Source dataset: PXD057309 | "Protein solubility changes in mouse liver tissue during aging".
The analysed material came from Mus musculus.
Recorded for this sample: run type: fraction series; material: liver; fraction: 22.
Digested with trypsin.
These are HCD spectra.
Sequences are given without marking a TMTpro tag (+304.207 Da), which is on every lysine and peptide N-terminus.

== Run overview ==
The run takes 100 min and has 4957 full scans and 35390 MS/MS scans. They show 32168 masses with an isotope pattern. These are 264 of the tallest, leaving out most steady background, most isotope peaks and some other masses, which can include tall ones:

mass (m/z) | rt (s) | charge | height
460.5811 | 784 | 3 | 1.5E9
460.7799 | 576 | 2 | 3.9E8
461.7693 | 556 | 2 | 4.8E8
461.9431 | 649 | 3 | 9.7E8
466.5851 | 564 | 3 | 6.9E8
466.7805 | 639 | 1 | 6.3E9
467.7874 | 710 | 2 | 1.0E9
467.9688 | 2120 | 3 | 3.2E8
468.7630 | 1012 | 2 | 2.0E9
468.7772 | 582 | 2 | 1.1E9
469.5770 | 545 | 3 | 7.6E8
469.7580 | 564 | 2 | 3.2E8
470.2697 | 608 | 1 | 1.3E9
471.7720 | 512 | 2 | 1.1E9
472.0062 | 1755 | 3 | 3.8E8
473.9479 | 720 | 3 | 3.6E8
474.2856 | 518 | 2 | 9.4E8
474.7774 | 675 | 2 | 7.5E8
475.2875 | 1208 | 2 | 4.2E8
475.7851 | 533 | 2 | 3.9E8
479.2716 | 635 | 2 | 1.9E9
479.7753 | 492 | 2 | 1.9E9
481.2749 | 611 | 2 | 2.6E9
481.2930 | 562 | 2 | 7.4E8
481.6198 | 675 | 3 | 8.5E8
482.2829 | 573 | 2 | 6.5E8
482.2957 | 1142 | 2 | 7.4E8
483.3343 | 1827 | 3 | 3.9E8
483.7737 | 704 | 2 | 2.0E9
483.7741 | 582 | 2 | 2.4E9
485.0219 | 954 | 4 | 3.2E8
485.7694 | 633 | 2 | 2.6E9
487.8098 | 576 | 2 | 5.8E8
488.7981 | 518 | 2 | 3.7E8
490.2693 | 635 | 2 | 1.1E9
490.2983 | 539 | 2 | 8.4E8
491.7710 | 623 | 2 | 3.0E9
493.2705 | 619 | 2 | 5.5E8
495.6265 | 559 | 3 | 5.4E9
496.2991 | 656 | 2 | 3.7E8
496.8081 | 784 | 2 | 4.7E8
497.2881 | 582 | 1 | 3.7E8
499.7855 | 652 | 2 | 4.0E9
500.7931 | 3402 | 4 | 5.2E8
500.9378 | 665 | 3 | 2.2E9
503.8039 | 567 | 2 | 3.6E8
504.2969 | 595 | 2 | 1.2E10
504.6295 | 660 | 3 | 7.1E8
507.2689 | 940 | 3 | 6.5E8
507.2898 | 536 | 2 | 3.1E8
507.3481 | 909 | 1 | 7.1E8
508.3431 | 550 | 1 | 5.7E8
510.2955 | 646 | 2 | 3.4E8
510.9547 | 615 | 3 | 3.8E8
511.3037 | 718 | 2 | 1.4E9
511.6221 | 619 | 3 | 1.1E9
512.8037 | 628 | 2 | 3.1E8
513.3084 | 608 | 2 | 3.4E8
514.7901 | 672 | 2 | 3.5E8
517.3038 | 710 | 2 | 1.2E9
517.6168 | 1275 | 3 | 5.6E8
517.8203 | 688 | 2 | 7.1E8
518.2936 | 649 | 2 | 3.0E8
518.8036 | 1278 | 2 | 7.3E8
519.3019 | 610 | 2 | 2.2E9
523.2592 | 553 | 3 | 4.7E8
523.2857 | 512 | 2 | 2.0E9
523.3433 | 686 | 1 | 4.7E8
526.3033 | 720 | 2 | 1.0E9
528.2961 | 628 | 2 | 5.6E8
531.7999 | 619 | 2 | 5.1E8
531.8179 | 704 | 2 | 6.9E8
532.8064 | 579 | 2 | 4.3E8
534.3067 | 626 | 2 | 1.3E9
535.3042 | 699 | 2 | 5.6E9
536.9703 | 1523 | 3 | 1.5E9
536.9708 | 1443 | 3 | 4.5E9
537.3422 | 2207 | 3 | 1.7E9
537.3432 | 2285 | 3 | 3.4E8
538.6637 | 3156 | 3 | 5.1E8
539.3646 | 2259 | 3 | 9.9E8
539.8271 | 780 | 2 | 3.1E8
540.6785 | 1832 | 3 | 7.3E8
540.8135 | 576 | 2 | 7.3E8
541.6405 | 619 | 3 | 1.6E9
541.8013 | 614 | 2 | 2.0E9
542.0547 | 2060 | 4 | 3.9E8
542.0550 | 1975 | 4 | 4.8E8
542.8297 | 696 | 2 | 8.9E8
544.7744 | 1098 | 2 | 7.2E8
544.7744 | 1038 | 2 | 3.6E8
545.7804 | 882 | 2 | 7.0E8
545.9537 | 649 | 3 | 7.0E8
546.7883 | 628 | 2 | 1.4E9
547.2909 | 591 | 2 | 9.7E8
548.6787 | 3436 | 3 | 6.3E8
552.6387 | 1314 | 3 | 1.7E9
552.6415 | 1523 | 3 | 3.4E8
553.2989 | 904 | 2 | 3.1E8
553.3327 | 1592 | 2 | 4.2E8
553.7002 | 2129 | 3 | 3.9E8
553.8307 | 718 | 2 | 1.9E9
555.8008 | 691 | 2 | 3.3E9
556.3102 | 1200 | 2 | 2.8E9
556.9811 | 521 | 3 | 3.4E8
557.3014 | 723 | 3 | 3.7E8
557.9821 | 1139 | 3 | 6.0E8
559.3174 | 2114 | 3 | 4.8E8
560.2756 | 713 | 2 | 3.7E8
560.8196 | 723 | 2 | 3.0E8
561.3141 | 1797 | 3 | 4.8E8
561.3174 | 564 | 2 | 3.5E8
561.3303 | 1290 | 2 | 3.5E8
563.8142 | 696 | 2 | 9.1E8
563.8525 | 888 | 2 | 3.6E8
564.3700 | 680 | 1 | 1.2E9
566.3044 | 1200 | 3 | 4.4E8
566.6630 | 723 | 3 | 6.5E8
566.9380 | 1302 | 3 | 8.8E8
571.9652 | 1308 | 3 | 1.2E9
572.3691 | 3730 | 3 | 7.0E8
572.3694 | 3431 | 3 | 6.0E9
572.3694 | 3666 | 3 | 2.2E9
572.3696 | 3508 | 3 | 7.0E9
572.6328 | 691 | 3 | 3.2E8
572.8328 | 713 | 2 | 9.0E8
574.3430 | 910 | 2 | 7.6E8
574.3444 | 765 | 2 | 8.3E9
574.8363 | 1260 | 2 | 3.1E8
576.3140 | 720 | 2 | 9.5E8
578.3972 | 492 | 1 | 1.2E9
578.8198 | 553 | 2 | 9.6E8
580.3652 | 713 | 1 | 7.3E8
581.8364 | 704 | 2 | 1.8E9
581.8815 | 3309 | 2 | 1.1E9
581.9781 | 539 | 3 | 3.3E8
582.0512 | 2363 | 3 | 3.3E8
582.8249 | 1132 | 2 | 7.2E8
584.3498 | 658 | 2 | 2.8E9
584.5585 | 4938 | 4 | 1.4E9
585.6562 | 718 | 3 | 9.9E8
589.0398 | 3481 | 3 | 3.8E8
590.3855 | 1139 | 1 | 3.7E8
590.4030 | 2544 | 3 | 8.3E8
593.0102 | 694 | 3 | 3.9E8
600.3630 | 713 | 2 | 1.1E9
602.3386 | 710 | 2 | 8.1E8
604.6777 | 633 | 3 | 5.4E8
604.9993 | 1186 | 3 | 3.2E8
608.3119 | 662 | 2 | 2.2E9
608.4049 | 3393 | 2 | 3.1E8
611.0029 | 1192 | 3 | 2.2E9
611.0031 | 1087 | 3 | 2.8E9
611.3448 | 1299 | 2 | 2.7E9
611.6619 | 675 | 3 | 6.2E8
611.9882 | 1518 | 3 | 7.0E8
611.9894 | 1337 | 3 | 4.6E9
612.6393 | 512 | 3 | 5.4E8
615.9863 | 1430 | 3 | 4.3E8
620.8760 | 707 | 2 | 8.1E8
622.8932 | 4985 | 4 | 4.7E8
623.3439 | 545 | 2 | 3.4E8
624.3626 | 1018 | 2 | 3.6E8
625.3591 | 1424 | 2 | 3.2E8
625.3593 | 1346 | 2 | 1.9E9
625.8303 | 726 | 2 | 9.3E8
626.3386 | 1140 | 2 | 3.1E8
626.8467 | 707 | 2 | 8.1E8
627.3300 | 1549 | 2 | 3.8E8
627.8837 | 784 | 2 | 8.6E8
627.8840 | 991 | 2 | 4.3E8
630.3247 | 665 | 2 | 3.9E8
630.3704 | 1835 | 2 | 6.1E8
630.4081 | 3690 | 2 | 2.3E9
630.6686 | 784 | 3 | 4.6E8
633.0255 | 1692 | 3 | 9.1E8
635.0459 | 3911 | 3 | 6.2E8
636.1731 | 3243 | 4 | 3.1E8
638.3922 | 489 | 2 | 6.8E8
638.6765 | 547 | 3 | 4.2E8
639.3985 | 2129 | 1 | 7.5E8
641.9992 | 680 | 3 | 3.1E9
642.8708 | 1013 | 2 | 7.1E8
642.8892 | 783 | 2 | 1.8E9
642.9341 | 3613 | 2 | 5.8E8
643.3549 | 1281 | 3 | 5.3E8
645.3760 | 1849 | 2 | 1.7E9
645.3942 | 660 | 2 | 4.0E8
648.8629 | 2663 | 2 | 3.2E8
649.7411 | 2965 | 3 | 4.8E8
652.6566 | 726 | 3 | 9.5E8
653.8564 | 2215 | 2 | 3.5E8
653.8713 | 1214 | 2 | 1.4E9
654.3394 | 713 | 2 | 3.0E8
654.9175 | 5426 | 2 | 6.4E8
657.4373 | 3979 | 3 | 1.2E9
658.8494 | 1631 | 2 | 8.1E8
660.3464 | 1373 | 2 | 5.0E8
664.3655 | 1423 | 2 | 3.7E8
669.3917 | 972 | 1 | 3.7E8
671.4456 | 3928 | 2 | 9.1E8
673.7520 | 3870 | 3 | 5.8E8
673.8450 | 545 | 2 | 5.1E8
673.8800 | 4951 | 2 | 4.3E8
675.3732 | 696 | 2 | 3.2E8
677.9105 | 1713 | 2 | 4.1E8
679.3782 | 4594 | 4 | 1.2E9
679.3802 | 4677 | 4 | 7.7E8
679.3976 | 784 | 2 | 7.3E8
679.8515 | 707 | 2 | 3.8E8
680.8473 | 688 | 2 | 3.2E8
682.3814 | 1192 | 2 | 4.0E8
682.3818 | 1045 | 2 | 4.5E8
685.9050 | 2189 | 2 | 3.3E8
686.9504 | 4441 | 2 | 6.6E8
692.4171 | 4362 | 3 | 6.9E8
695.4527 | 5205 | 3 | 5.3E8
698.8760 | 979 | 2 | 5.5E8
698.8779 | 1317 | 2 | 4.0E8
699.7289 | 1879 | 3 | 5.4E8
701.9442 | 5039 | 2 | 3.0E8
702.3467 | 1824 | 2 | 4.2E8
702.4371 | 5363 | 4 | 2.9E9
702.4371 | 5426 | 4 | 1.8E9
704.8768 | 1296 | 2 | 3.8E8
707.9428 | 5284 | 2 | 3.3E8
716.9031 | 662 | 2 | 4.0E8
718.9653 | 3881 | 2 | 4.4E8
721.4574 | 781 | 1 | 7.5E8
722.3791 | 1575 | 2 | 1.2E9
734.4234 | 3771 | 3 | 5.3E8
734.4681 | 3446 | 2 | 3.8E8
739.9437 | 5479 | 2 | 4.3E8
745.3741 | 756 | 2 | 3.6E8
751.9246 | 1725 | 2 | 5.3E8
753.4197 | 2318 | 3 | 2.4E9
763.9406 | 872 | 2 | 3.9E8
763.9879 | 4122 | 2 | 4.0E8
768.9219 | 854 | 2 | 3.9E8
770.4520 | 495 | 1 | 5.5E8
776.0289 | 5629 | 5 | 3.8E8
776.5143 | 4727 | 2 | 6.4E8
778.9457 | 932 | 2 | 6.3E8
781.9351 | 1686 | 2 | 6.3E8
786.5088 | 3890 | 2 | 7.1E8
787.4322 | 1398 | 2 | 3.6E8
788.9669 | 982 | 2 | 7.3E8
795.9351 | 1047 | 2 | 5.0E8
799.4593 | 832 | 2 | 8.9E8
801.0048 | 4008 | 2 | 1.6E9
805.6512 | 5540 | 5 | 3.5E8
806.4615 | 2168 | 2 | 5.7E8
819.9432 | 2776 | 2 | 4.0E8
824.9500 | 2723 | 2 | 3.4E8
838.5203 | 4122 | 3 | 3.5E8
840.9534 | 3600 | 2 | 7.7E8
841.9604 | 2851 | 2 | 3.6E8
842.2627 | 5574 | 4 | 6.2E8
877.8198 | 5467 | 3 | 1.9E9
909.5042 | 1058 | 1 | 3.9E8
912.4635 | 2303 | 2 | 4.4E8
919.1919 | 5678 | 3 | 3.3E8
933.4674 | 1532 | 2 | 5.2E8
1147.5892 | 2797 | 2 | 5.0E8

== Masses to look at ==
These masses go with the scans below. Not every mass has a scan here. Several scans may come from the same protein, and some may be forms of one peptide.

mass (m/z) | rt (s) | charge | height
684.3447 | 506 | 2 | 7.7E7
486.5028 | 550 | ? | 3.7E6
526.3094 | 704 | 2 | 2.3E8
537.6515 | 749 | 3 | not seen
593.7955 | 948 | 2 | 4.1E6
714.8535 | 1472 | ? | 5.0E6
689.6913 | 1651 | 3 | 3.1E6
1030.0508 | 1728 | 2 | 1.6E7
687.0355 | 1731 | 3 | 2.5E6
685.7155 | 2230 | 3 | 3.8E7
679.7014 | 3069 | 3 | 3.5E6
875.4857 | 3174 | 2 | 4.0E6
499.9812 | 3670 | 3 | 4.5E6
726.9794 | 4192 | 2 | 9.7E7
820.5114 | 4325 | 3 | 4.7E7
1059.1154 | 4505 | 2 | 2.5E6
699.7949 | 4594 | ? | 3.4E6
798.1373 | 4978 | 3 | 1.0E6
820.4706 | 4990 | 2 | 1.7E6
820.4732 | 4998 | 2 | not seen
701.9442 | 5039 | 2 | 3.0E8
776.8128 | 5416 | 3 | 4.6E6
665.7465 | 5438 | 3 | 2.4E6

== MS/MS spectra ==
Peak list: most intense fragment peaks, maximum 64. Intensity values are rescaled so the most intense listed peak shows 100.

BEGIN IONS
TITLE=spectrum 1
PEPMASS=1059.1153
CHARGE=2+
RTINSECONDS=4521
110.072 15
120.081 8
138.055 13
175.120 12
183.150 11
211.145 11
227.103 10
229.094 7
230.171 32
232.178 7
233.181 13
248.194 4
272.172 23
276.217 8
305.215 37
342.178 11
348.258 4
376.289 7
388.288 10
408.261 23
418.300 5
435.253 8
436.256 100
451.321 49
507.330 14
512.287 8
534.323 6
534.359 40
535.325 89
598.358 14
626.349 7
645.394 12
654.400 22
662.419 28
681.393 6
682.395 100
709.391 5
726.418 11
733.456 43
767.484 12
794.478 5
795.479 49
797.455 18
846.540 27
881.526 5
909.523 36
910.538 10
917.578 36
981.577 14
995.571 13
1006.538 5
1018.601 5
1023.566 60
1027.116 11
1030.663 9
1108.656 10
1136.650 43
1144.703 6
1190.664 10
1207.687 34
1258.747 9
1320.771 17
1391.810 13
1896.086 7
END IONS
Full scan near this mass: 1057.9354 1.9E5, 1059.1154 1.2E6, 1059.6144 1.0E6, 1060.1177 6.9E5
Peptide call: MVFINNIALAQM[Oxidation]K
Confidence in the match: 0.99
Peaks accounted for:
120.081 → imm. F
229.094 → int(NN)
305.215 → whole tag
342.178 → int(INN)
408.261 → a1+
436.256 → b1+
451.321 → y1+
507.330 → a2+
534.359 → y2-CH4SO+
535.325 → b2+
598.358 → y2+
654.400 → a3+
662.419 → y3-CH4SO+
682.395 → b3+
709.391 → y3-NH3+
726.418 → y3+
733.456 → y4-CH4SO+
767.484 → a4+
795.479 → b4+
797.455 → y4+
846.540 → y5-CH4SO+
881.526 → a5+
909.523 → b5+
910.538 → y5+
917.578 → y6-CH4SO+
981.577 → y6+
995.571 → a6+
1006.538 → b6-NH3+
1023.566 → b6+
1027.116 → prec-CH4SO++
1030.663 → y7-CH4SO+
1108.656 → a7+
1136.650 → b7+
1144.703 → y8-CH4SO+
1190.664 → b8-NH3+
1207.687 → b8+
1258.747 → y9-CH4SO+
1320.771 → b9+
1391.810 → b10+

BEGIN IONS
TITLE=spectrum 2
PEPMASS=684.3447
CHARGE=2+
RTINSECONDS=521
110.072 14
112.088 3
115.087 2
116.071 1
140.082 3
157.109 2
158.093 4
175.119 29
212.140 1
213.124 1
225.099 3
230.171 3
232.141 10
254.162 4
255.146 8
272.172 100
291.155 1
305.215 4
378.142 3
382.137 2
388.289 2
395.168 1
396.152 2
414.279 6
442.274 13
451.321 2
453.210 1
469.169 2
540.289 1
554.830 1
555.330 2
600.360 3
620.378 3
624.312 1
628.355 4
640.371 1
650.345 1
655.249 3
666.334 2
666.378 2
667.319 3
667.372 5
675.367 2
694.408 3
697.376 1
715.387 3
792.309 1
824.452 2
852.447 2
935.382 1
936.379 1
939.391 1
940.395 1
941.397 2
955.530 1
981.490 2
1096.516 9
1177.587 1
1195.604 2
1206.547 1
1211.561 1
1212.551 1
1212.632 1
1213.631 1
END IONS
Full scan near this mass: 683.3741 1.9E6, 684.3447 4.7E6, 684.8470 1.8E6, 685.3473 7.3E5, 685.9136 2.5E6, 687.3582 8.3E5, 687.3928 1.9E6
Peptide call: HWSHEDPR
Confidence in the match: 0.99
Peaks accounted for:
110.072 → imm. H
112.088 → imm. R-NH3
157.109 → y1-H2O+
158.093 → y1-NH3+
175.119 → y1+
225.099 → int(SH)
254.162 → y2-H2O+
255.146 → y2-NH3+
272.172 → y2+
305.215 → whole tag
382.137 → int(HED)
414.279 → a1+
442.274 → b1+
469.169 → int(SHED)
600.360 → a2+
628.355 → b2+
697.376 → b3-H2O+
715.387 → b3+
824.452 → a4+
852.447 → b4+
981.490 → b5+
1096.516 → b6+

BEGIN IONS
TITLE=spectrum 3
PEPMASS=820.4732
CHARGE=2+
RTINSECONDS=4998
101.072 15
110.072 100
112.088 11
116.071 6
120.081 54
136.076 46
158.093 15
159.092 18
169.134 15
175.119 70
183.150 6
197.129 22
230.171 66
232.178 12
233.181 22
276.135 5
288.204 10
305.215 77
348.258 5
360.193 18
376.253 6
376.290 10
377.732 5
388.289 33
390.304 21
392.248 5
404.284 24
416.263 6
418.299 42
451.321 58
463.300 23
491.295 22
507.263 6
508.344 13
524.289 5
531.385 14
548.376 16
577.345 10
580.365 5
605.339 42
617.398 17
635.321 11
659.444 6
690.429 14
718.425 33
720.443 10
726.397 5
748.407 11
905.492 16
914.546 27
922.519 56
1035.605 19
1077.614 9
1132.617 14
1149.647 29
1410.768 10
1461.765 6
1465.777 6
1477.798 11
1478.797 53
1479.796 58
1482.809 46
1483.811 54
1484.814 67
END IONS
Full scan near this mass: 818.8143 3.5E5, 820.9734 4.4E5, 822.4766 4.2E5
Peptide call: WNLPVYFQIR
Confidence in the match: 0.99
Peaks accounted for:
101.072 → imm. Q
112.088 → imm. R-NH3
120.081 → imm. F
136.076 → imm. Y
158.093 → y1-NH3+
159.092 → imm. W
175.119 → y1+
288.204 → y2+
305.215 → whole tag
360.193 → int(PVY)
416.263 → y3+
463.300 → a1+
491.295 → b1+
507.263 → int(PVYF)
577.345 → a2+
605.339 → b2+
635.321 → int(PVYFQ)
690.429 → a3+
718.425 → b3+
726.397 → y5+
748.407 → int(PVYFQI)
905.492 → y7-NH3+
914.546 → b5+
922.519 → y7+
1035.605 → y8+
1077.614 → b6+
1132.617 → y9-NH3+
1149.647 → y9+

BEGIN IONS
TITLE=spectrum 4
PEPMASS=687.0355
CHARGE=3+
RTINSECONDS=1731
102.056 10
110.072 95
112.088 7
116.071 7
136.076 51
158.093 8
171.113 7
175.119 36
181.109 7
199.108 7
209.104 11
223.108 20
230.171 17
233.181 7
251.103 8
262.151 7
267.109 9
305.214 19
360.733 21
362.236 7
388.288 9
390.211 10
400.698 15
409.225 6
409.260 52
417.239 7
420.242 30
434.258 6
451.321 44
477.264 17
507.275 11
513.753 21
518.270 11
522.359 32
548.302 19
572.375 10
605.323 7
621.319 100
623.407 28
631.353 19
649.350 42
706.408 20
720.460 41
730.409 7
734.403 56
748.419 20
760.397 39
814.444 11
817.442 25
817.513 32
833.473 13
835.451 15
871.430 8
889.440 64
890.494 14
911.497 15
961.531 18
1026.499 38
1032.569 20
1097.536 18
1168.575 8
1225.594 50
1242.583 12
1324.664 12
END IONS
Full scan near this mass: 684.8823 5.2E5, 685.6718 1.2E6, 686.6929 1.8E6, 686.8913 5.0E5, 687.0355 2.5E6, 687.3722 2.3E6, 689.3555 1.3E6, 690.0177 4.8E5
Peptide call: GDATVSYEDPPTAK
Confidence in the match: 0.99
Peaks accounted for:
102.056 → imm. E
136.076 → imm. Y
305.214 → whole tag
360.733 → y4++
362.236 → b1+
409.260 → y5++
451.321 → y1+
477.264 → b2+
522.359 → y2+
548.302 → b3+
623.407 → y3+
649.350 → b4+
720.460 → y4+
730.409 → b5-H2O+
748.419 → b5+
817.442 → b6-H2O+
817.513 → y5+
835.451 → b6+
1242.583 → b9+

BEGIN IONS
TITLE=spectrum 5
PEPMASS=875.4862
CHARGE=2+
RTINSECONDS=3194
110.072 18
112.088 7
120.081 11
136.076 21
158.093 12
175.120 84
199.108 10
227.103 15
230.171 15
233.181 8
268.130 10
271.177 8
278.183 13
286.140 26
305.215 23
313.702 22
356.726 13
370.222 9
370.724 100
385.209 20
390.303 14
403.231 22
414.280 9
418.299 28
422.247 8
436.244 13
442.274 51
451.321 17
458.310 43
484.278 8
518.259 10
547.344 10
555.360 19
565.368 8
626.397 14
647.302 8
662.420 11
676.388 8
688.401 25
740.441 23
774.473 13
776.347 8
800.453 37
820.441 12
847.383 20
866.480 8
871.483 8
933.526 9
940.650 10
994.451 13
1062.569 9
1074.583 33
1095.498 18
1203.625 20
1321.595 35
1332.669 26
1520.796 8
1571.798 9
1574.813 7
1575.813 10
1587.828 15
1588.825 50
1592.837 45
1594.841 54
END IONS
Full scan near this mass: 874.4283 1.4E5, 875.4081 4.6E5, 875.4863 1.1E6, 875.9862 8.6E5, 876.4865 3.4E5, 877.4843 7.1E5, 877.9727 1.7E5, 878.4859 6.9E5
Peptide call: IEEGSLETEGLLR
Confidence in the match: 0.99
Peaks accounted for:
112.088 → imm. R-NH3
158.093 → y1-NH3+
175.120 → y1+
271.177 → y2-NH3+
305.215 → whole tag
390.303 → a1+
418.299 → b1+
458.310 → y4+
547.344 → b2+
676.388 → b3+
688.401 → y6+
820.441 → b5+
866.480 → prec-H2O++
933.526 → b6+
1062.569 → b7+
1074.583 → y10+
1203.625 → y11+
1332.669 → y12+

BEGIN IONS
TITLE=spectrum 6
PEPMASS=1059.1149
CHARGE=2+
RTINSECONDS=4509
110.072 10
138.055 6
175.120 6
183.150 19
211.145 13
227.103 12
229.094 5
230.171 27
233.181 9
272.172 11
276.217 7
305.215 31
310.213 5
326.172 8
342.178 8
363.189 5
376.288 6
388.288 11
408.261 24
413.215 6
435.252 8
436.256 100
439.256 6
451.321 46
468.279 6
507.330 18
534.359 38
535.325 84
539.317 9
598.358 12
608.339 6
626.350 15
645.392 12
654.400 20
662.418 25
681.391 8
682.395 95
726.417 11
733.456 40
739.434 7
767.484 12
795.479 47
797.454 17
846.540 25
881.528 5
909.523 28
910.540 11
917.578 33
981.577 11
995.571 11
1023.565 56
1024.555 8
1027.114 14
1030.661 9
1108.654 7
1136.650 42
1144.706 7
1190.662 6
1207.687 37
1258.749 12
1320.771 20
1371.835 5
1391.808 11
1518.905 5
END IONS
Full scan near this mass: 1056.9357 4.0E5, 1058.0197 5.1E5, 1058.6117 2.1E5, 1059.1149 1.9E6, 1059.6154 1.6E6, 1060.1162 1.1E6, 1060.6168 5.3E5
The same precursor as scan 1 and at about the same time. Shared peaks include scan 1's b9+, b10+, y1+, y2+, y3+, y4+, y5+ and y6+.
Peptide call: MVFINNIALAQM[Oxidation]K
Confidence in the match: 0.99
Peaks accounted for:
229.094 → int(NN)
305.215 → whole tag
342.178 → int(INN)
408.261 → a1+
413.215 → int(NNIA)
436.256 → b1+
451.321 → y1+
507.330 → a2+
534.359 → y2-CH4SO+
535.325 → b2+
539.317 → y7-NH3++
598.358 → y2+
654.400 → a3+
662.418 → y3-CH4SO+
682.395 → b3+
726.417 → y3+
733.456 → y4-CH4SO+
767.484 → a4+
795.479 → b4+
797.454 → y4+
846.540 → y5-CH4SO+
881.528 → a5+
909.523 → b5+
910.540 → y5+
917.578 → y6-CH4SO+
981.577 → y6+
995.571 → a6+
1023.565 → b6+
1027.114 → prec-CH4SO++
1030.661 → y7-CH4SO+
1108.654 → a7+
1136.650 → b7+
1144.706 → y8-CH4SO+
1190.662 → b8-NH3+
1207.687 → b8+
1258.749 → y9-CH4SO+
1320.771 → b9+
1371.835 → y10-CH4SO+
1391.808 → b10+
1518.905 → y11-CH4SO+

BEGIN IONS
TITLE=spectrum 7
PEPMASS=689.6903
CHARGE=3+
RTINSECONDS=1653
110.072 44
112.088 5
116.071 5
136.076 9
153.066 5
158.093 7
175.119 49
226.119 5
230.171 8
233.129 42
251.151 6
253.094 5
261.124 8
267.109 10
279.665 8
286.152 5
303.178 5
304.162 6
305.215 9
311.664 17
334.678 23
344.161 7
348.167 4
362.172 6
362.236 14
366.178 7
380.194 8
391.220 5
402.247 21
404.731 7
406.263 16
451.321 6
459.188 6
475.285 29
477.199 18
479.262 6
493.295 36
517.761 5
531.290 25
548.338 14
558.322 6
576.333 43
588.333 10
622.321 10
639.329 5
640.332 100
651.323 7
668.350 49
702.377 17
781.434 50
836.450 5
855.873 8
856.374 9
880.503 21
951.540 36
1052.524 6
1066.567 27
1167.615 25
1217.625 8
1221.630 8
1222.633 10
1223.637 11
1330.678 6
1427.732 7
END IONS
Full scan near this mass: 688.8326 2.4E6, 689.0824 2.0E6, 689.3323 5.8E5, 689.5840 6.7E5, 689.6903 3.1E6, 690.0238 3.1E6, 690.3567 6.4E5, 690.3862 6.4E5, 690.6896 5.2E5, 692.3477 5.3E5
Peptide call: TSM[Oxidation]PYTDAVIHEVQR
Confidence in the match: 0.99
Peaks accounted for:
110.072 → imm. H
112.088 → imm. R-NH3
136.076 → imm. Y
158.093 → y1-NH3+
175.119 → y1+
233.129 → int(PY-CO)
251.151 → int(IH)
261.124 → int(PY)
267.109 → int(HE)
286.152 → y2-NH3+
303.178 → y2+
305.215 → whole tag
334.678 → y5++
344.161 → int(PYT-H2O)
348.167 → int(HEV-H2O)
362.172 → int(PYT)
366.178 → int(HEV)
380.194 → int(IHE)
391.220 → y6++
402.247 → y3+
406.263 → b1+
475.285 → b2-H2O+
477.199 → int(PYTD)
479.262 → int(VIHE)
493.295 → b2+
531.290 → y4+
576.333 → b3-CH4SO+
622.321 → b3-H2O+
640.332 → b3+
651.323 → y5-NH3+
668.350 → y5+
781.434 → y6+
836.450 → b5-CH4SO+
880.503 → y7+
951.540 → y8+
1052.524 → b7-CH4SO+
1066.567 → y9+
1167.615 → y10+
1222.633 → b9-CH4SO+
1223.637 → b9-CH4SO+ M+1
1330.678 → y11+
1427.732 → y12+

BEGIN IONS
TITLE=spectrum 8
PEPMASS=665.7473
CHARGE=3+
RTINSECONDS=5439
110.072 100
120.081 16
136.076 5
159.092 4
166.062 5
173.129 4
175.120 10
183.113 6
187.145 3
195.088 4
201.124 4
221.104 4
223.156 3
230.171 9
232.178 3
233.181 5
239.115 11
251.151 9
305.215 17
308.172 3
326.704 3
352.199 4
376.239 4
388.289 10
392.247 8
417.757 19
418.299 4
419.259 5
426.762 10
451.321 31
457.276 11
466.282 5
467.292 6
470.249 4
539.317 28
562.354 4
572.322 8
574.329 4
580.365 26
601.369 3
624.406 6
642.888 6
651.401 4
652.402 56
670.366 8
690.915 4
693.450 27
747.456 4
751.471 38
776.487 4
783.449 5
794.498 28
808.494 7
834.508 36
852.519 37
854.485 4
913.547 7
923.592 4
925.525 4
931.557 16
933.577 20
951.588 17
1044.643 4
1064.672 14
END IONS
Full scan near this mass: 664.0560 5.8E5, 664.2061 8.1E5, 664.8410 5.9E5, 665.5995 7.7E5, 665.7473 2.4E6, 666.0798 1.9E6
Peptide call: SFLVTVIHTLEK
Confidence in the match: 0.99
Peaks accounted for:
110.072 → imm. H
120.081 → imm. F
173.129 → int(VT-CO)
183.113 → int(VT-H2O)
201.124 → int(VT)
221.104 → int(HT-H2O)
223.156 → int(IH-CO)
239.115 → int(HT)
251.151 → int(IH)
305.215 → whole tag
352.199 → int(IHT)
392.247 → b1+
451.321 → y1+
457.276 → y5-H2O++
466.282 → y5++
539.317 → b2+
562.354 → y2-H2O+
580.365 → y2+
601.369 → b8++
624.406 → a3+
642.888 → b9-H2O++
652.402 → b3+
693.450 → y3+
751.471 → b4+
776.487 → y4-H2O+
794.498 → y4+
834.508 → b5-H2O+
852.519 → b5+
913.547 → y5-H2O+
923.592 → a6+
931.557 → y5+
933.577 → b6-H2O+
951.588 → b6+
1044.643 → y6+
1064.672 → b7+

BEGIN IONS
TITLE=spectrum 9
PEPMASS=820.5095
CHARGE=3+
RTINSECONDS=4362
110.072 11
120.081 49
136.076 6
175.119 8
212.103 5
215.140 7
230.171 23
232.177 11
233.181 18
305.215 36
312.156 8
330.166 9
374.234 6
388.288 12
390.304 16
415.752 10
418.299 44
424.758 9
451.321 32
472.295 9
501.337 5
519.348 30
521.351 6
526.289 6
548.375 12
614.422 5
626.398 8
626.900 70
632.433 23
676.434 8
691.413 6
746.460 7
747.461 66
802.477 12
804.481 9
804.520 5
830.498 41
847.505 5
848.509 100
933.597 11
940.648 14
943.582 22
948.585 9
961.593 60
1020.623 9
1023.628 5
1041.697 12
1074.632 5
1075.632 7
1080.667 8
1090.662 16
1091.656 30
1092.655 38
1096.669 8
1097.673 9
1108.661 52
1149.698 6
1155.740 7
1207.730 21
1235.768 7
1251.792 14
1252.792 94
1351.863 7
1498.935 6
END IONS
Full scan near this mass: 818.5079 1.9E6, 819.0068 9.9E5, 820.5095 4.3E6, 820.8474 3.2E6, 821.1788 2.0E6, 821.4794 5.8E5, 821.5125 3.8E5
Peptide call: LTLDTIFVPNTGKK
Confidence in the match: 0.99
Peaks accounted for:
120.081 → imm. F
212.103 → int(PN)
215.140 → int(TL)
305.215 → whole tag
312.156 → int(TLD-H2O)
330.166 → int(TLD)
390.304 → a1+
418.299 → b1+
451.321 → y1+
501.337 → b2-H2O+
519.348 → b2+
521.351 → y4++
614.422 → b3-H2O+
626.900 → y6++
632.433 → b3+
676.434 → y7++
747.461 → b4+
802.477 → int(PNTGK)
830.498 → b5-H2O+
848.509 → b5+
933.597 → a6+
940.648 → y3+
943.582 → b6-H2O+
961.593 → b6+
1041.697 → y4+
1080.667 → a7+
1108.661 → b7+
1155.740 → y5+
1207.730 → b8+
1235.768 → y6-NH3+
1252.792 → y6+
1351.863 → y7+
1498.935 → y8+

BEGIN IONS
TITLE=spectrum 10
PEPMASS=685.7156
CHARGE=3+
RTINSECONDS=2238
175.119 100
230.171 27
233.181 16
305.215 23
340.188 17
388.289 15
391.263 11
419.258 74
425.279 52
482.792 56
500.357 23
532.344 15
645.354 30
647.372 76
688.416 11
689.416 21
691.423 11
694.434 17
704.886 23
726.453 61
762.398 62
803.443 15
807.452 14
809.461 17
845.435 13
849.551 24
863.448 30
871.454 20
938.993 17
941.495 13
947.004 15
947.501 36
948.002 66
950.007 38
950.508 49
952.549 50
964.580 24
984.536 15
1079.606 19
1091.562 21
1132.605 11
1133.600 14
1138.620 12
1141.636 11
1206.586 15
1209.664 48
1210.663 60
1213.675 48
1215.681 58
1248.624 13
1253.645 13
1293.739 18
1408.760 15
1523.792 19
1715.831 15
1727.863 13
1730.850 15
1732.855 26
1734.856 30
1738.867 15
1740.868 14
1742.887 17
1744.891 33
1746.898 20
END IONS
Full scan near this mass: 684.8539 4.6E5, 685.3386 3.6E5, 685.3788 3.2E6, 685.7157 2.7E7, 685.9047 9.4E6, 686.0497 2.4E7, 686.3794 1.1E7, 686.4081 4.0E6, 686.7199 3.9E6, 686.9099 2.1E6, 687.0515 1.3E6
Peptide call: NLDDTIDDEKLR
Confidence in the match: 0.99
Peaks accounted for:
175.119 → y1+
305.215 → whole tag
391.263 → a1+
419.258 → b1+
425.279 → y4++
482.792 → y5++
532.344 → b2+
647.372 → b3+
704.886 → y9++
762.398 → b4+
845.435 → b5-H2O+
849.551 → y4+
863.448 → b5+
964.580 → y5+
1079.606 → y6+
1091.562 → b7+
1206.586 → b8+
1293.739 → y8+
1408.760 → y9+
1523.792 → y10+
Probably mixed in: NPEPELLVR/2 at m/z 685.90, with y4+ 500.357, b3+ 645.354, y6+ 726.453, b5+ 871.454, y8+ 952.549, b6+ 984.536

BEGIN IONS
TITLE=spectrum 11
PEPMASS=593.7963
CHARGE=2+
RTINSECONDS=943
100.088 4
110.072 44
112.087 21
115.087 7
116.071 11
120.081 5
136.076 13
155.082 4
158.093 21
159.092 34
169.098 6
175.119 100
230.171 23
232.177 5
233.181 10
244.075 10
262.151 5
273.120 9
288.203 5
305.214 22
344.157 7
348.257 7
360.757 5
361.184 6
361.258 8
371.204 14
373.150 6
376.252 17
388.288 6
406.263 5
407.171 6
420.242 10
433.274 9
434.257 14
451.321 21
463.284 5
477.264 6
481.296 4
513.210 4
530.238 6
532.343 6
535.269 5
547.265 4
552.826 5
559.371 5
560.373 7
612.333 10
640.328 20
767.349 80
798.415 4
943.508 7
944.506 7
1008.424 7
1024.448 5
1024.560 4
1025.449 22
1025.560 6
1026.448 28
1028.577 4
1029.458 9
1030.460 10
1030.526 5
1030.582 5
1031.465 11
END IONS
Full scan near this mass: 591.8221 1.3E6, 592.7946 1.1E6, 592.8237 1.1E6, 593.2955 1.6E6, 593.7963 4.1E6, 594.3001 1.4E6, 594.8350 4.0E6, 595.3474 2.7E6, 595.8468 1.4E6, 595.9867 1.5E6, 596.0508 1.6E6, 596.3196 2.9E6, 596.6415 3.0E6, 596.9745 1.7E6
Peptide call: DGYWADR
Confidence in the match: 0.98
Peaks accounted for:
112.087 → imm. R-NH3
136.076 → imm. Y
158.093 → y1-NH3+
159.092 → imm. W
175.119 → y1+
273.120 → y2-NH3+
305.214 → whole tag
344.157 → y3-NH3+
361.184 → y3+
373.150 → int(WAD)
407.171 → int(GYW)
420.242 → b1+
477.264 → b2+
530.238 → y4-NH3+
547.265 → y4+
612.333 → a3+
640.328 → b3+
767.349 → y6+

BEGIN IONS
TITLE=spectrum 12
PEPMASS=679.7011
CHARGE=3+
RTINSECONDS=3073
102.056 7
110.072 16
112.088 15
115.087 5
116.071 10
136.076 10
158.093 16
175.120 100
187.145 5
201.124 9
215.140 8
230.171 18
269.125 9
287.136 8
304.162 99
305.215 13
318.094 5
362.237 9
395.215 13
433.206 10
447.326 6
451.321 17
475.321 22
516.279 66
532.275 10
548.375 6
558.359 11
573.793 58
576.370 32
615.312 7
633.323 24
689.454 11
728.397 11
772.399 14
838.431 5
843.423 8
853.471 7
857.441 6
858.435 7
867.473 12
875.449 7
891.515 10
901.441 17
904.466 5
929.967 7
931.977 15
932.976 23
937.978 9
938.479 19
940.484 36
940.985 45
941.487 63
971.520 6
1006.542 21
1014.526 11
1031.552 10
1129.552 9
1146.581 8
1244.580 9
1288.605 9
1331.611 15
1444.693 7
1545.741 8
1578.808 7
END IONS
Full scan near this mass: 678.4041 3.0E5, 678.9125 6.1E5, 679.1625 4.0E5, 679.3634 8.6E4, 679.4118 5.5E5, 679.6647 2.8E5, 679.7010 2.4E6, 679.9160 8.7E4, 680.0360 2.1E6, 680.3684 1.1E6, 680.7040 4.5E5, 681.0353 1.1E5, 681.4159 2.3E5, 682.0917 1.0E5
Peptide call: GLTLSDDLERTVEER
Confidence in the match: 0.99
Peaks accounted for:
102.056 → imm. E
112.088 → imm. R-NH3
158.093 → y1-NH3+
175.120 → y1+
187.145 → int(LT-CO)
201.124 → int(LS)
215.140 → int(LT)
287.136 → y2-NH3+
304.162 → y2+
305.215 → whole tag
318.094 → int(SDD)
362.237 → b1+
395.215 → y6++
433.206 → y3+
447.326 → a2+
475.321 → b2+
516.279 → y8++
532.275 → y4+
548.375 → a3+
558.359 → b3-H2O+
573.793 → y9++
576.370 → b3+
615.312 → y5-H2O+
633.323 → y5+
689.454 → b4+
772.399 → y6-NH3+
838.431 → y14++
867.473 → b13++
891.515 → b6+
901.441 → y7-NH3+
1006.542 → b7+
1014.526 → y8-NH3+
1031.552 → y8+
1129.552 → y9-NH3+
1146.581 → y9+
1244.580 → y10-NH3+
1331.611 → y11-NH3+
1444.693 → y12-NH3+
1545.741 → y13-NH3+

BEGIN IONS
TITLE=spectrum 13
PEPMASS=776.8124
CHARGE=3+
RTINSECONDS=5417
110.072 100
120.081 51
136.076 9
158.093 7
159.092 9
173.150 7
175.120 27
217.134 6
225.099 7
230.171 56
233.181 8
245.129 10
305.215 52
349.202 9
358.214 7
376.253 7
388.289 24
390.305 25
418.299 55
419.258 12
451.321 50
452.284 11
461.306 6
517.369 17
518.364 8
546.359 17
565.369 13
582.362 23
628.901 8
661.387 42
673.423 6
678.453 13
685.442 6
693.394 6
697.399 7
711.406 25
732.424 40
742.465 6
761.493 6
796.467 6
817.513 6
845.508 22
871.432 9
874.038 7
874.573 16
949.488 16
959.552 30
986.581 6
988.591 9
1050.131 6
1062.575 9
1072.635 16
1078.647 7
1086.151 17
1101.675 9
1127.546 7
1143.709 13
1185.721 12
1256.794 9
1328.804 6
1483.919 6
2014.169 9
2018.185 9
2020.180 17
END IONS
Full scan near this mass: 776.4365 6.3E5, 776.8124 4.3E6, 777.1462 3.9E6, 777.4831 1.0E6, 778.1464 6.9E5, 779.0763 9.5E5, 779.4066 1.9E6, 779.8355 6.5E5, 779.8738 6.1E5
Peptide call: LQDAINILKEMK
Confidence in the match: 0.99
Peaks accounted for:
305.215 → whole tag
390.305 → a1+
418.299 → b1+
451.321 → y1+
518.364 → a2+
546.359 → b2+
582.362 → y2+
628.901 → y5++
661.387 → b3+
685.442 → y6++
693.394 → y3-H2O+
711.406 → y3+
732.424 → b4+
742.465 → y7++
817.513 → a5+
845.508 → b5+
874.038 → b10++
959.552 → b6+
1072.635 → b7+
1143.709 → y4+
1185.721 → b8+
1256.794 → y5+
1483.919 → y7+

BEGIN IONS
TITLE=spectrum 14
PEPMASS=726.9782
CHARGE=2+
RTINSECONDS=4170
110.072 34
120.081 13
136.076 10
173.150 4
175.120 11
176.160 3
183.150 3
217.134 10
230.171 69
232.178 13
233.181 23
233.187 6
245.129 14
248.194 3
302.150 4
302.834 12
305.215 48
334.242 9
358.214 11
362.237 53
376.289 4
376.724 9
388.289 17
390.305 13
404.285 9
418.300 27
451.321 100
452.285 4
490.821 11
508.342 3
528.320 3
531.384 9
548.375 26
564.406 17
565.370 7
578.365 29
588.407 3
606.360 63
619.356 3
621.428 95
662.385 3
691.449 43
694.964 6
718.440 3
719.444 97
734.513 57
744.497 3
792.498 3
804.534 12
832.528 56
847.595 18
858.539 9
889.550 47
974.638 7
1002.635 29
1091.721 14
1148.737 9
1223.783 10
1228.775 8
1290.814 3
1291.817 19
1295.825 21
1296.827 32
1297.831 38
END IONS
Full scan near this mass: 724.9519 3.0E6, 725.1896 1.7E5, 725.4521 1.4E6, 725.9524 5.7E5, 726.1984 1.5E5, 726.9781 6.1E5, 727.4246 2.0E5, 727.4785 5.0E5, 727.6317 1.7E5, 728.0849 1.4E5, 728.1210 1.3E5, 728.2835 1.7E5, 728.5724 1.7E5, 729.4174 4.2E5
Peptide call: GPFLLGIK
Confidence in the match: 0.99
Peaks accounted for:
120.081 → imm. F
217.134 → int(PF-CO)
245.129 → int(PF)
305.215 → whole tag
334.242 → a1+
358.214 → int(PFL)
362.237 → b1+
451.321 → y1+
528.320 → int(PFLLG)
564.406 → y2+
578.365 → a3+
606.360 → b3+
621.428 → y3+
691.449 → a4+
719.444 → b4+
734.513 → y4+
804.534 → a5+
832.528 → b5+
847.595 → y5+
889.550 → b6+
974.638 → a7+
1002.635 → b7+
1091.721 → y7+

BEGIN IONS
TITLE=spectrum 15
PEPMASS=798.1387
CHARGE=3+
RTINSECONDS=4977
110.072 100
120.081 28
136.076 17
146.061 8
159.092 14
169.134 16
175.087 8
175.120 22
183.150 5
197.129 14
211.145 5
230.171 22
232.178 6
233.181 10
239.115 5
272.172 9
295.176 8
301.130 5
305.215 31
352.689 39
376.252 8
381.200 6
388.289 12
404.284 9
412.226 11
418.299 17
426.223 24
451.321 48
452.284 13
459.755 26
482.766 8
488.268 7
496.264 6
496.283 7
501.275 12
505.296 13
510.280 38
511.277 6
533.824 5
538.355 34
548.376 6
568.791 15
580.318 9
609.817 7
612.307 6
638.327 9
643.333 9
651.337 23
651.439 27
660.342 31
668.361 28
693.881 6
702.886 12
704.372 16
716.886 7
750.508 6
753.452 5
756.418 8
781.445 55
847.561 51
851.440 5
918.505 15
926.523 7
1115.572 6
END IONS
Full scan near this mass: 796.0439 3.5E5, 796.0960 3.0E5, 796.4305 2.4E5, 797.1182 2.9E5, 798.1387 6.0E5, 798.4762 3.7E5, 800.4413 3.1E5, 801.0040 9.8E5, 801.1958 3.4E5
Peptide call: AEYLHTWGGLLPVISK
Confidence in the match: 0.99
Peaks accounted for:
110.072 → imm. H
136.076 → imm. Y
159.092 → imm. W
169.134 → int(PV-CO)
183.150 → int(LP-CO)
197.129 → int(PV)
211.145 → int(LP)
239.115 → int(HT)
301.130 → int(WGG)
305.215 → whole tag
376.252 → b1+
451.321 → y1+
459.755 → b5++
501.275 → b6-H2O++
505.296 → b2+
510.280 → b6++
538.355 → y2+
651.337 → b9-H2O++
651.439 → y3+
660.342 → b9++
668.361 → b3+
716.886 → b10++
750.508 → y4+
753.452 → a4+
781.445 → b4+
847.561 → y5+
918.505 → b5+

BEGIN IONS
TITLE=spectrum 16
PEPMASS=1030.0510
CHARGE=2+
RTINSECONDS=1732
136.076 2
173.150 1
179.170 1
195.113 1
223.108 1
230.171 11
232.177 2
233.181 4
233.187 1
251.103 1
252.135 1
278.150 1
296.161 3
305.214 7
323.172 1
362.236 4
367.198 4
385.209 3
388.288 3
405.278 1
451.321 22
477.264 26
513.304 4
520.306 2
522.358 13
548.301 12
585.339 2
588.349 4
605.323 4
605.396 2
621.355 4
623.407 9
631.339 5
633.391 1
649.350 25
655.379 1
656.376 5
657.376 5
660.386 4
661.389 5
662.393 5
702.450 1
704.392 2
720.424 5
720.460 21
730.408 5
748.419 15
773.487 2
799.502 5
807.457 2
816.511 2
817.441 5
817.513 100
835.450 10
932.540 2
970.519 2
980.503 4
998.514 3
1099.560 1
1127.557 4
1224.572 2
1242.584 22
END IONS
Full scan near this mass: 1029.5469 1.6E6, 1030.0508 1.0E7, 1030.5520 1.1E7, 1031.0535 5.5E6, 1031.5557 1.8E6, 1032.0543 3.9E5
Same neutral mass as scan 4, in a different charge state and at about the same time. Shared peaks include scan 4's b5+, b6+, b9+, y1+, y2+, y3+, y4+ and y5+.
Peptide call: GDATVSYEDPPTAK
Confidence in the match: 0.99
Peaks accounted for:
136.076 → imm. Y
195.113 → int(PP)
223.108 → int(SY-CO)
251.103 → int(SY)
278.150 → int(PPT-H2O)
296.161 → int(PPT)
305.214 → whole tag
362.236 → b1+
367.198 → int(PPTA)
451.321 → y1+
477.264 → b2+
520.306 → a3+
522.358 → y2+
548.301 → b3+
605.396 → y3-H2O+
621.355 → a4+
623.407 → y3+
631.339 → b4-H2O+
649.350 → b4+
702.450 → y4-H2O+
720.424 → a5+
720.460 → y4+
730.408 → b5-H2O+
748.419 → b5+
799.502 → y5-H2O+
807.457 → a6+
817.441 → b6-H2O+
817.513 → y5+
835.450 → b6+
932.540 → y6+
970.519 → a7+
980.503 → b7-H2O+
998.514 → b7+
1099.560 → a8+
1127.557 → b8+
1224.572 → b9-H2O+
1242.584 → b9+

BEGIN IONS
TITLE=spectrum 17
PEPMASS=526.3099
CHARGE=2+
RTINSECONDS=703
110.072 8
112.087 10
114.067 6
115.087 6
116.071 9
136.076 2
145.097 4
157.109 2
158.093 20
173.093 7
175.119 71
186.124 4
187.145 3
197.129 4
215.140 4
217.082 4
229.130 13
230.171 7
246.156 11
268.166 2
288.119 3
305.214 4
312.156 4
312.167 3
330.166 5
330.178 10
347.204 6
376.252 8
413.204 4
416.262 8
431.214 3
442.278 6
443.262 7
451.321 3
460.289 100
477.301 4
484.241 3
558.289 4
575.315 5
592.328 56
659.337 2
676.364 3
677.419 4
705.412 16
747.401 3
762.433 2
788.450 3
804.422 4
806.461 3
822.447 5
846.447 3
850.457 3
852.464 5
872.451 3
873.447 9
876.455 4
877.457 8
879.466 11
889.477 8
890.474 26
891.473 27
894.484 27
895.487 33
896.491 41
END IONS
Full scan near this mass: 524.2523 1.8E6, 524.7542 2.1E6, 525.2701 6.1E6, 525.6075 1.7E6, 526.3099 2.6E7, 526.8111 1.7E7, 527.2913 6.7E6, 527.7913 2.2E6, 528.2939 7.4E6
Peptide call: ATDLTAR
Confidence in the match: 0.99
Peaks accounted for:
112.087 → imm. R-NH3
145.097 → int(TA-CO)
157.109 → y1-H2O+
158.093 → y1-NH3+
173.093 → int(TA)
175.119 → y1+
187.145 → int(LT-CO)
197.129 → int(LT-H2O)
215.140 → int(LT)
217.082 → int(TD)
229.130 → y2-NH3+
246.156 → y2+
305.214 → whole tag
312.156 → int(TDL-H2O)
330.166 → int(TDL)
330.178 → y3-NH3+
347.204 → y3+
376.252 → b1+
431.214 → int(TDLT)
442.278 → y4-H2O+
443.262 → y4-NH3+
460.289 → y4+
477.301 → b2+
558.289 → y5-NH3+
575.315 → y5+
592.328 → b3+
659.337 → y6-NH3+
676.364 → y6+
677.419 → a4+
705.412 → b4+
788.450 → b5-H2O+
806.461 → b5+

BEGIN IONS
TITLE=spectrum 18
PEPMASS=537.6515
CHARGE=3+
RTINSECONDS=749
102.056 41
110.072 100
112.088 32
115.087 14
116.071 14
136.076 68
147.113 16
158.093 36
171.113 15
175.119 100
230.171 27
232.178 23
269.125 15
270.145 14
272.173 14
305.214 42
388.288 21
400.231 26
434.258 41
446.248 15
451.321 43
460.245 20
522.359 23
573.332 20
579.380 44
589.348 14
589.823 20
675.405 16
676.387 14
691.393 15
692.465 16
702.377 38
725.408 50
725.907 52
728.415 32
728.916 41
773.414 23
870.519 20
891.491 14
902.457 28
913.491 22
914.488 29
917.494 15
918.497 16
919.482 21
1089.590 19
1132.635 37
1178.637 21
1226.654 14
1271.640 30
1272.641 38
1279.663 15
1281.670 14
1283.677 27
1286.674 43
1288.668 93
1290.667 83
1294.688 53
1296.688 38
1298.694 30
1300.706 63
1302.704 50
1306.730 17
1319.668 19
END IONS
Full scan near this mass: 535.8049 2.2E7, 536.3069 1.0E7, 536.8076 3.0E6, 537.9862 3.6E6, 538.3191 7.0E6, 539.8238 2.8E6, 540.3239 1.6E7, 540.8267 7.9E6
Peptide call: EREAELGAK
Confidence in the match: 0.99
Peaks accounted for:
102.056 → imm. E
112.088 → imm. R-NH3
305.214 → whole tag
434.258 → b1+
451.321 → y1+
460.245 → b5++
522.359 → y2+
573.332 → b2-NH3+
579.380 → y3+
589.348 → y8++
692.465 → y4+
702.377 → b3-NH3+
773.414 → b4-NH3+
891.491 → a5+
902.457 → b5-NH3+
919.482 → b5+
1089.590 → b7+

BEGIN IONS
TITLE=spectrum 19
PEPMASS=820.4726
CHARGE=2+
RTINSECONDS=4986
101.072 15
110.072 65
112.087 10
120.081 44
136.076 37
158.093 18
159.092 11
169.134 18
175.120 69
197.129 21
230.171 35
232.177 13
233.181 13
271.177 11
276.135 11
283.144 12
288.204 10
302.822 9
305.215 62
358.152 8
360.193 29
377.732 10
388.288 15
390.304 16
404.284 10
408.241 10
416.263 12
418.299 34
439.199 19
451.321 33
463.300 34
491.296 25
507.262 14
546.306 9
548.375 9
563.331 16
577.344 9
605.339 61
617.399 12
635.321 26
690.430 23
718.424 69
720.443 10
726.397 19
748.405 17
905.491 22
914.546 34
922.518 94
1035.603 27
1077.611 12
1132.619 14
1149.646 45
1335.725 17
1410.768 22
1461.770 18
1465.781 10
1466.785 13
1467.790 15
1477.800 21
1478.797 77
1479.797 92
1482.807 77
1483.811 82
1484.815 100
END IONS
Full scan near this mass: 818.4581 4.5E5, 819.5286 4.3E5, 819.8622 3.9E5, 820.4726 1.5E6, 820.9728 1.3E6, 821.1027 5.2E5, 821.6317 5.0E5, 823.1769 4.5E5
The same precursor as scan 3 and at about the same time. The peaks in common include scan 3's b6+, y1+, y2+, y3+, y5+, y7+, y8+ and y9+.
Peptide call: WNLPVYFQIR
Confidence in the match: 0.99
Peaks accounted for:
101.072 → imm. Q
112.087 → imm. R-NH3
120.081 → imm. F
136.076 → imm. Y
158.093 → y1-NH3+
159.092 → imm. W
169.134 → int(PV-CO)
175.120 → y1+
197.129 → int(PV)
271.177 → y2-NH3+
276.135 → int(FQ)
288.204 → y2+
305.215 → whole tag
360.193 → int(PVY)
416.263 → y3+
439.199 → int(YFQ)
463.300 → a1+
491.296 → b1+
507.262 → int(PVYF)
546.306 → y4-NH3+
563.331 → y4+
577.344 → a2+
605.339 → b2+
635.321 → int(PVYFQ)
690.430 → a3+
718.424 → b3+
726.397 → y5+
748.405 → int(PVYFQI)
905.491 → y7-NH3+
914.546 → b5+
922.518 → y7+
1035.603 → y8+
1077.611 → b6+
1132.619 → y9-NH3+
1149.646 → y9+

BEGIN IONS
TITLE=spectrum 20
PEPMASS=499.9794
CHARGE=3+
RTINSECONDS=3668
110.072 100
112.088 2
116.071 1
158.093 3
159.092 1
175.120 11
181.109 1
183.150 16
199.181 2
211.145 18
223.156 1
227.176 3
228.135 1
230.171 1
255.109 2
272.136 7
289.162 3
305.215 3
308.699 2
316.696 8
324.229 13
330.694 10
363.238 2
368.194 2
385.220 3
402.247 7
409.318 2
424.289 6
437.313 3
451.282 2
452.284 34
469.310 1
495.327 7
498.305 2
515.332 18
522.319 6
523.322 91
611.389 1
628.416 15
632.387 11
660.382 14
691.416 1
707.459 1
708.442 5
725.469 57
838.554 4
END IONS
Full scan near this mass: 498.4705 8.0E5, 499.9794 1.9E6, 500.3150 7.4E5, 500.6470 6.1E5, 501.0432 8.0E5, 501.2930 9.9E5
Peptide call: FAHLPLLLNR
Confidence in the match: 0.99
Peaks accounted for:
110.072 → imm. H
112.088 → imm. R-NH3
158.093 → y1-NH3+
175.120 → y1+
183.150 → int(LP-CO)
199.181 → int(LL-CO)
211.145 → int(LP)
227.176 → int(LL)
228.135 → int(LN)
272.136 → y2-NH3+
289.162 → y2+
305.215 → whole tag
324.229 → int(LPL)
330.694 → b3++
363.238 → y6++
385.220 → y3-NH3+
402.247 → y3+
424.289 → a1+
437.313 → int(LPLL)
452.284 → b1+
495.327 → a2+
498.305 → y4-NH3+
515.332 → y4+
523.322 → b2+
611.389 → y5-NH3+
628.416 → y5+
632.387 → a3+
660.382 → b3+
708.442 → y6-NH3+
725.469 → y6+
838.554 → y7+

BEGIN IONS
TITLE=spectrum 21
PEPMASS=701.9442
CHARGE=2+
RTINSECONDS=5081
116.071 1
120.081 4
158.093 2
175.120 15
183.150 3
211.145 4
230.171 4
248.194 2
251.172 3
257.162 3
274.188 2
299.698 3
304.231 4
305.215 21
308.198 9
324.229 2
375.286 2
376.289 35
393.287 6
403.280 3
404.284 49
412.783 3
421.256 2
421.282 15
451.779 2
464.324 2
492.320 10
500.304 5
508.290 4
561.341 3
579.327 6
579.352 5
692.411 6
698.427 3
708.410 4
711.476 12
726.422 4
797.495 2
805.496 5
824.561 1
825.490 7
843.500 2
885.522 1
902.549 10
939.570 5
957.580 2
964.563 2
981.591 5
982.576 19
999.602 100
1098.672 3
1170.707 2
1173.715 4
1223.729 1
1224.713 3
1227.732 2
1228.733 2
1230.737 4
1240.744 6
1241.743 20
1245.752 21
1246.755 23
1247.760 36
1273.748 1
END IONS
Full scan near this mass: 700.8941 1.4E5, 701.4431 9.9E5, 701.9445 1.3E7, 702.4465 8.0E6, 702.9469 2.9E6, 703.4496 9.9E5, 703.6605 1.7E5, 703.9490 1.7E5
Peptide call: VPPLIASFVR
Confidence in the match: 0.99
Peaks accounted for:
120.081 → imm. F
158.093 → y1-NH3+
175.120 → y1+
183.150 → int(PL-CO)
211.145 → int(PL)
257.162 → y2-NH3+
274.188 → y2+
305.215 → whole tag
308.198 → int(PPL)
324.229 → int(PLI)
376.289 → a1+
404.284 → b1+
421.256 → y3+
421.282 → int(PPLI)
451.779 → y8++
492.320 → int(PPLIA)
500.304 → y9++
508.290 → y4+
579.327 → y5+
579.352 → int(PPLIAS)
692.411 → y6+
711.476 → b4+
805.496 → y7+
824.561 → b5+
885.522 → y8-NH3+
902.549 → y8+
981.591 → y9-H2O+
982.576 → y9-NH3+
999.602 → y9+

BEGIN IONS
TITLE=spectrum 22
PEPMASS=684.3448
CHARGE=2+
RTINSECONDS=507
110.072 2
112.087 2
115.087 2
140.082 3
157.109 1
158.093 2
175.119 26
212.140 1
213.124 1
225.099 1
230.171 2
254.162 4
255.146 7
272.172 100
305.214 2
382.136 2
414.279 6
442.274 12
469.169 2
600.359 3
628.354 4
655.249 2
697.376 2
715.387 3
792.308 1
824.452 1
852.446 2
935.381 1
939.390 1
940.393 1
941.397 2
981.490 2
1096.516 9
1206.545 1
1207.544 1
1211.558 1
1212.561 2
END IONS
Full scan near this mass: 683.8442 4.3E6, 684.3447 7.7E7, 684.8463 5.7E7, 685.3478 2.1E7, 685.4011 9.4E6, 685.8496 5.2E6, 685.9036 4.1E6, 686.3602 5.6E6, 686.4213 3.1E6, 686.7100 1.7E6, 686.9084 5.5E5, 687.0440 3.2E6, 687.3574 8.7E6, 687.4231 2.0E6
Same precursor as scan 2 and at about the same time. The peaks in common include scan 2's b1+, b2+, b3+, b4+, b5+, b6+, y1+ and y2+.
Peptide call: HWSHEDPR
Confidence in the match: 0.99
Peaks accounted for:
110.072 → imm. H
112.087 → imm. R-NH3
157.109 → y1-H2O+
158.093 → y1-NH3+
175.119 → y1+
225.099 → int(SH)
254.162 → y2-H2O+
255.146 → y2-NH3+
272.172 → y2+
305.214 → whole tag
382.136 → int(HED)
414.279 → a1+
442.274 → b1+
469.169 → int(SHED)
600.359 → a2+
628.354 → b2+
697.376 → b3-H2O+
715.387 → b3+
824.452 → a4+
852.446 → b4+
981.490 → b5+
1096.516 → b6+

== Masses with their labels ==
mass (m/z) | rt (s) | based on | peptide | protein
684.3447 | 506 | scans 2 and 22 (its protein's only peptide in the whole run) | HWSHEDPR | Nipsnap3b (rests on one peptide)
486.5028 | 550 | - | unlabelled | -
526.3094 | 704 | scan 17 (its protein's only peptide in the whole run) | ATDLTAR | Pdxdc1 (rests on one peptide)
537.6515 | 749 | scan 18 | EREAELGAK | Pabpc4
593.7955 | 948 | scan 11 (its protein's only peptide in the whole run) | DGYWADR | Mrc1 (rests on one peptide)
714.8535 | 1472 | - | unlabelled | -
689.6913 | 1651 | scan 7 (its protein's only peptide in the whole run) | TSM[Oxidation]PYTDAVIHEVQR | Cyp2f2 (rests on one peptide)
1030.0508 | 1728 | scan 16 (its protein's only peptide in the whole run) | GDATVSYEDPPTAK | Ewsr1 (rests on one peptide)
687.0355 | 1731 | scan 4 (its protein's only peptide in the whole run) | GDATVSYEDPPTAK | Ewsr1 (rests on one peptide)
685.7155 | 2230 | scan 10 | NLDDTIDDEKLR | Pabpc4
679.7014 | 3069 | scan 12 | GLTLSDDLERTVEER | Eif5
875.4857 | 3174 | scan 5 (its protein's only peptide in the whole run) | IEEGSLETEGLLR | Arhgap18 (rests on one peptide)
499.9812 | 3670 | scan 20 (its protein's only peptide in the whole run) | FAHLPLLLNR | Ears2 (rests on one peptide)
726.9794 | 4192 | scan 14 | GPFLLGIK | Aco1
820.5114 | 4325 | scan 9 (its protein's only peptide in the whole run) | LTLDTIFVPNTGKK | Vdac3 (rests on one peptide)
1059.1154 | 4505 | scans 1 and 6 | MVFINNIALAQM[Oxidation]K | Lrpprc
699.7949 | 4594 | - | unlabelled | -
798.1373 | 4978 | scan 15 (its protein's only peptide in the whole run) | AEYLHTWGGLLPVISK | Enpp1 (rests on one peptide)
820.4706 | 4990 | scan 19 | WNLPVYFQIR | Cog2
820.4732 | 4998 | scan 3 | WNLPVYFQIR | Cog2
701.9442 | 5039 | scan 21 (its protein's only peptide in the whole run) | VPPLIASFVR | Gsto1 (rests on one peptide)
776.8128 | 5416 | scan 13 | LQDAINILKEMK | Lrpprc
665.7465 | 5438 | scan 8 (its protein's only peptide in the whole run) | SFLVTVIHTLEK | Plxnc1 (rests on one peptide)

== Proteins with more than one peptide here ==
- Scans 1, 6 and 13: 2 peptides of Leucine-rich PPR motif-containing protein, mitochondrial (Lrpprc, Q6PB66). These scans cover residues 763-774 and 1175-1187 of its 1392 residues.
- Scans 10 and 18: 2 peptides of Polyadenylate-binding protein (Pabpc4, Q6PHQ9). These scans cover residues 178-186 and 300-311 of its 660 residues.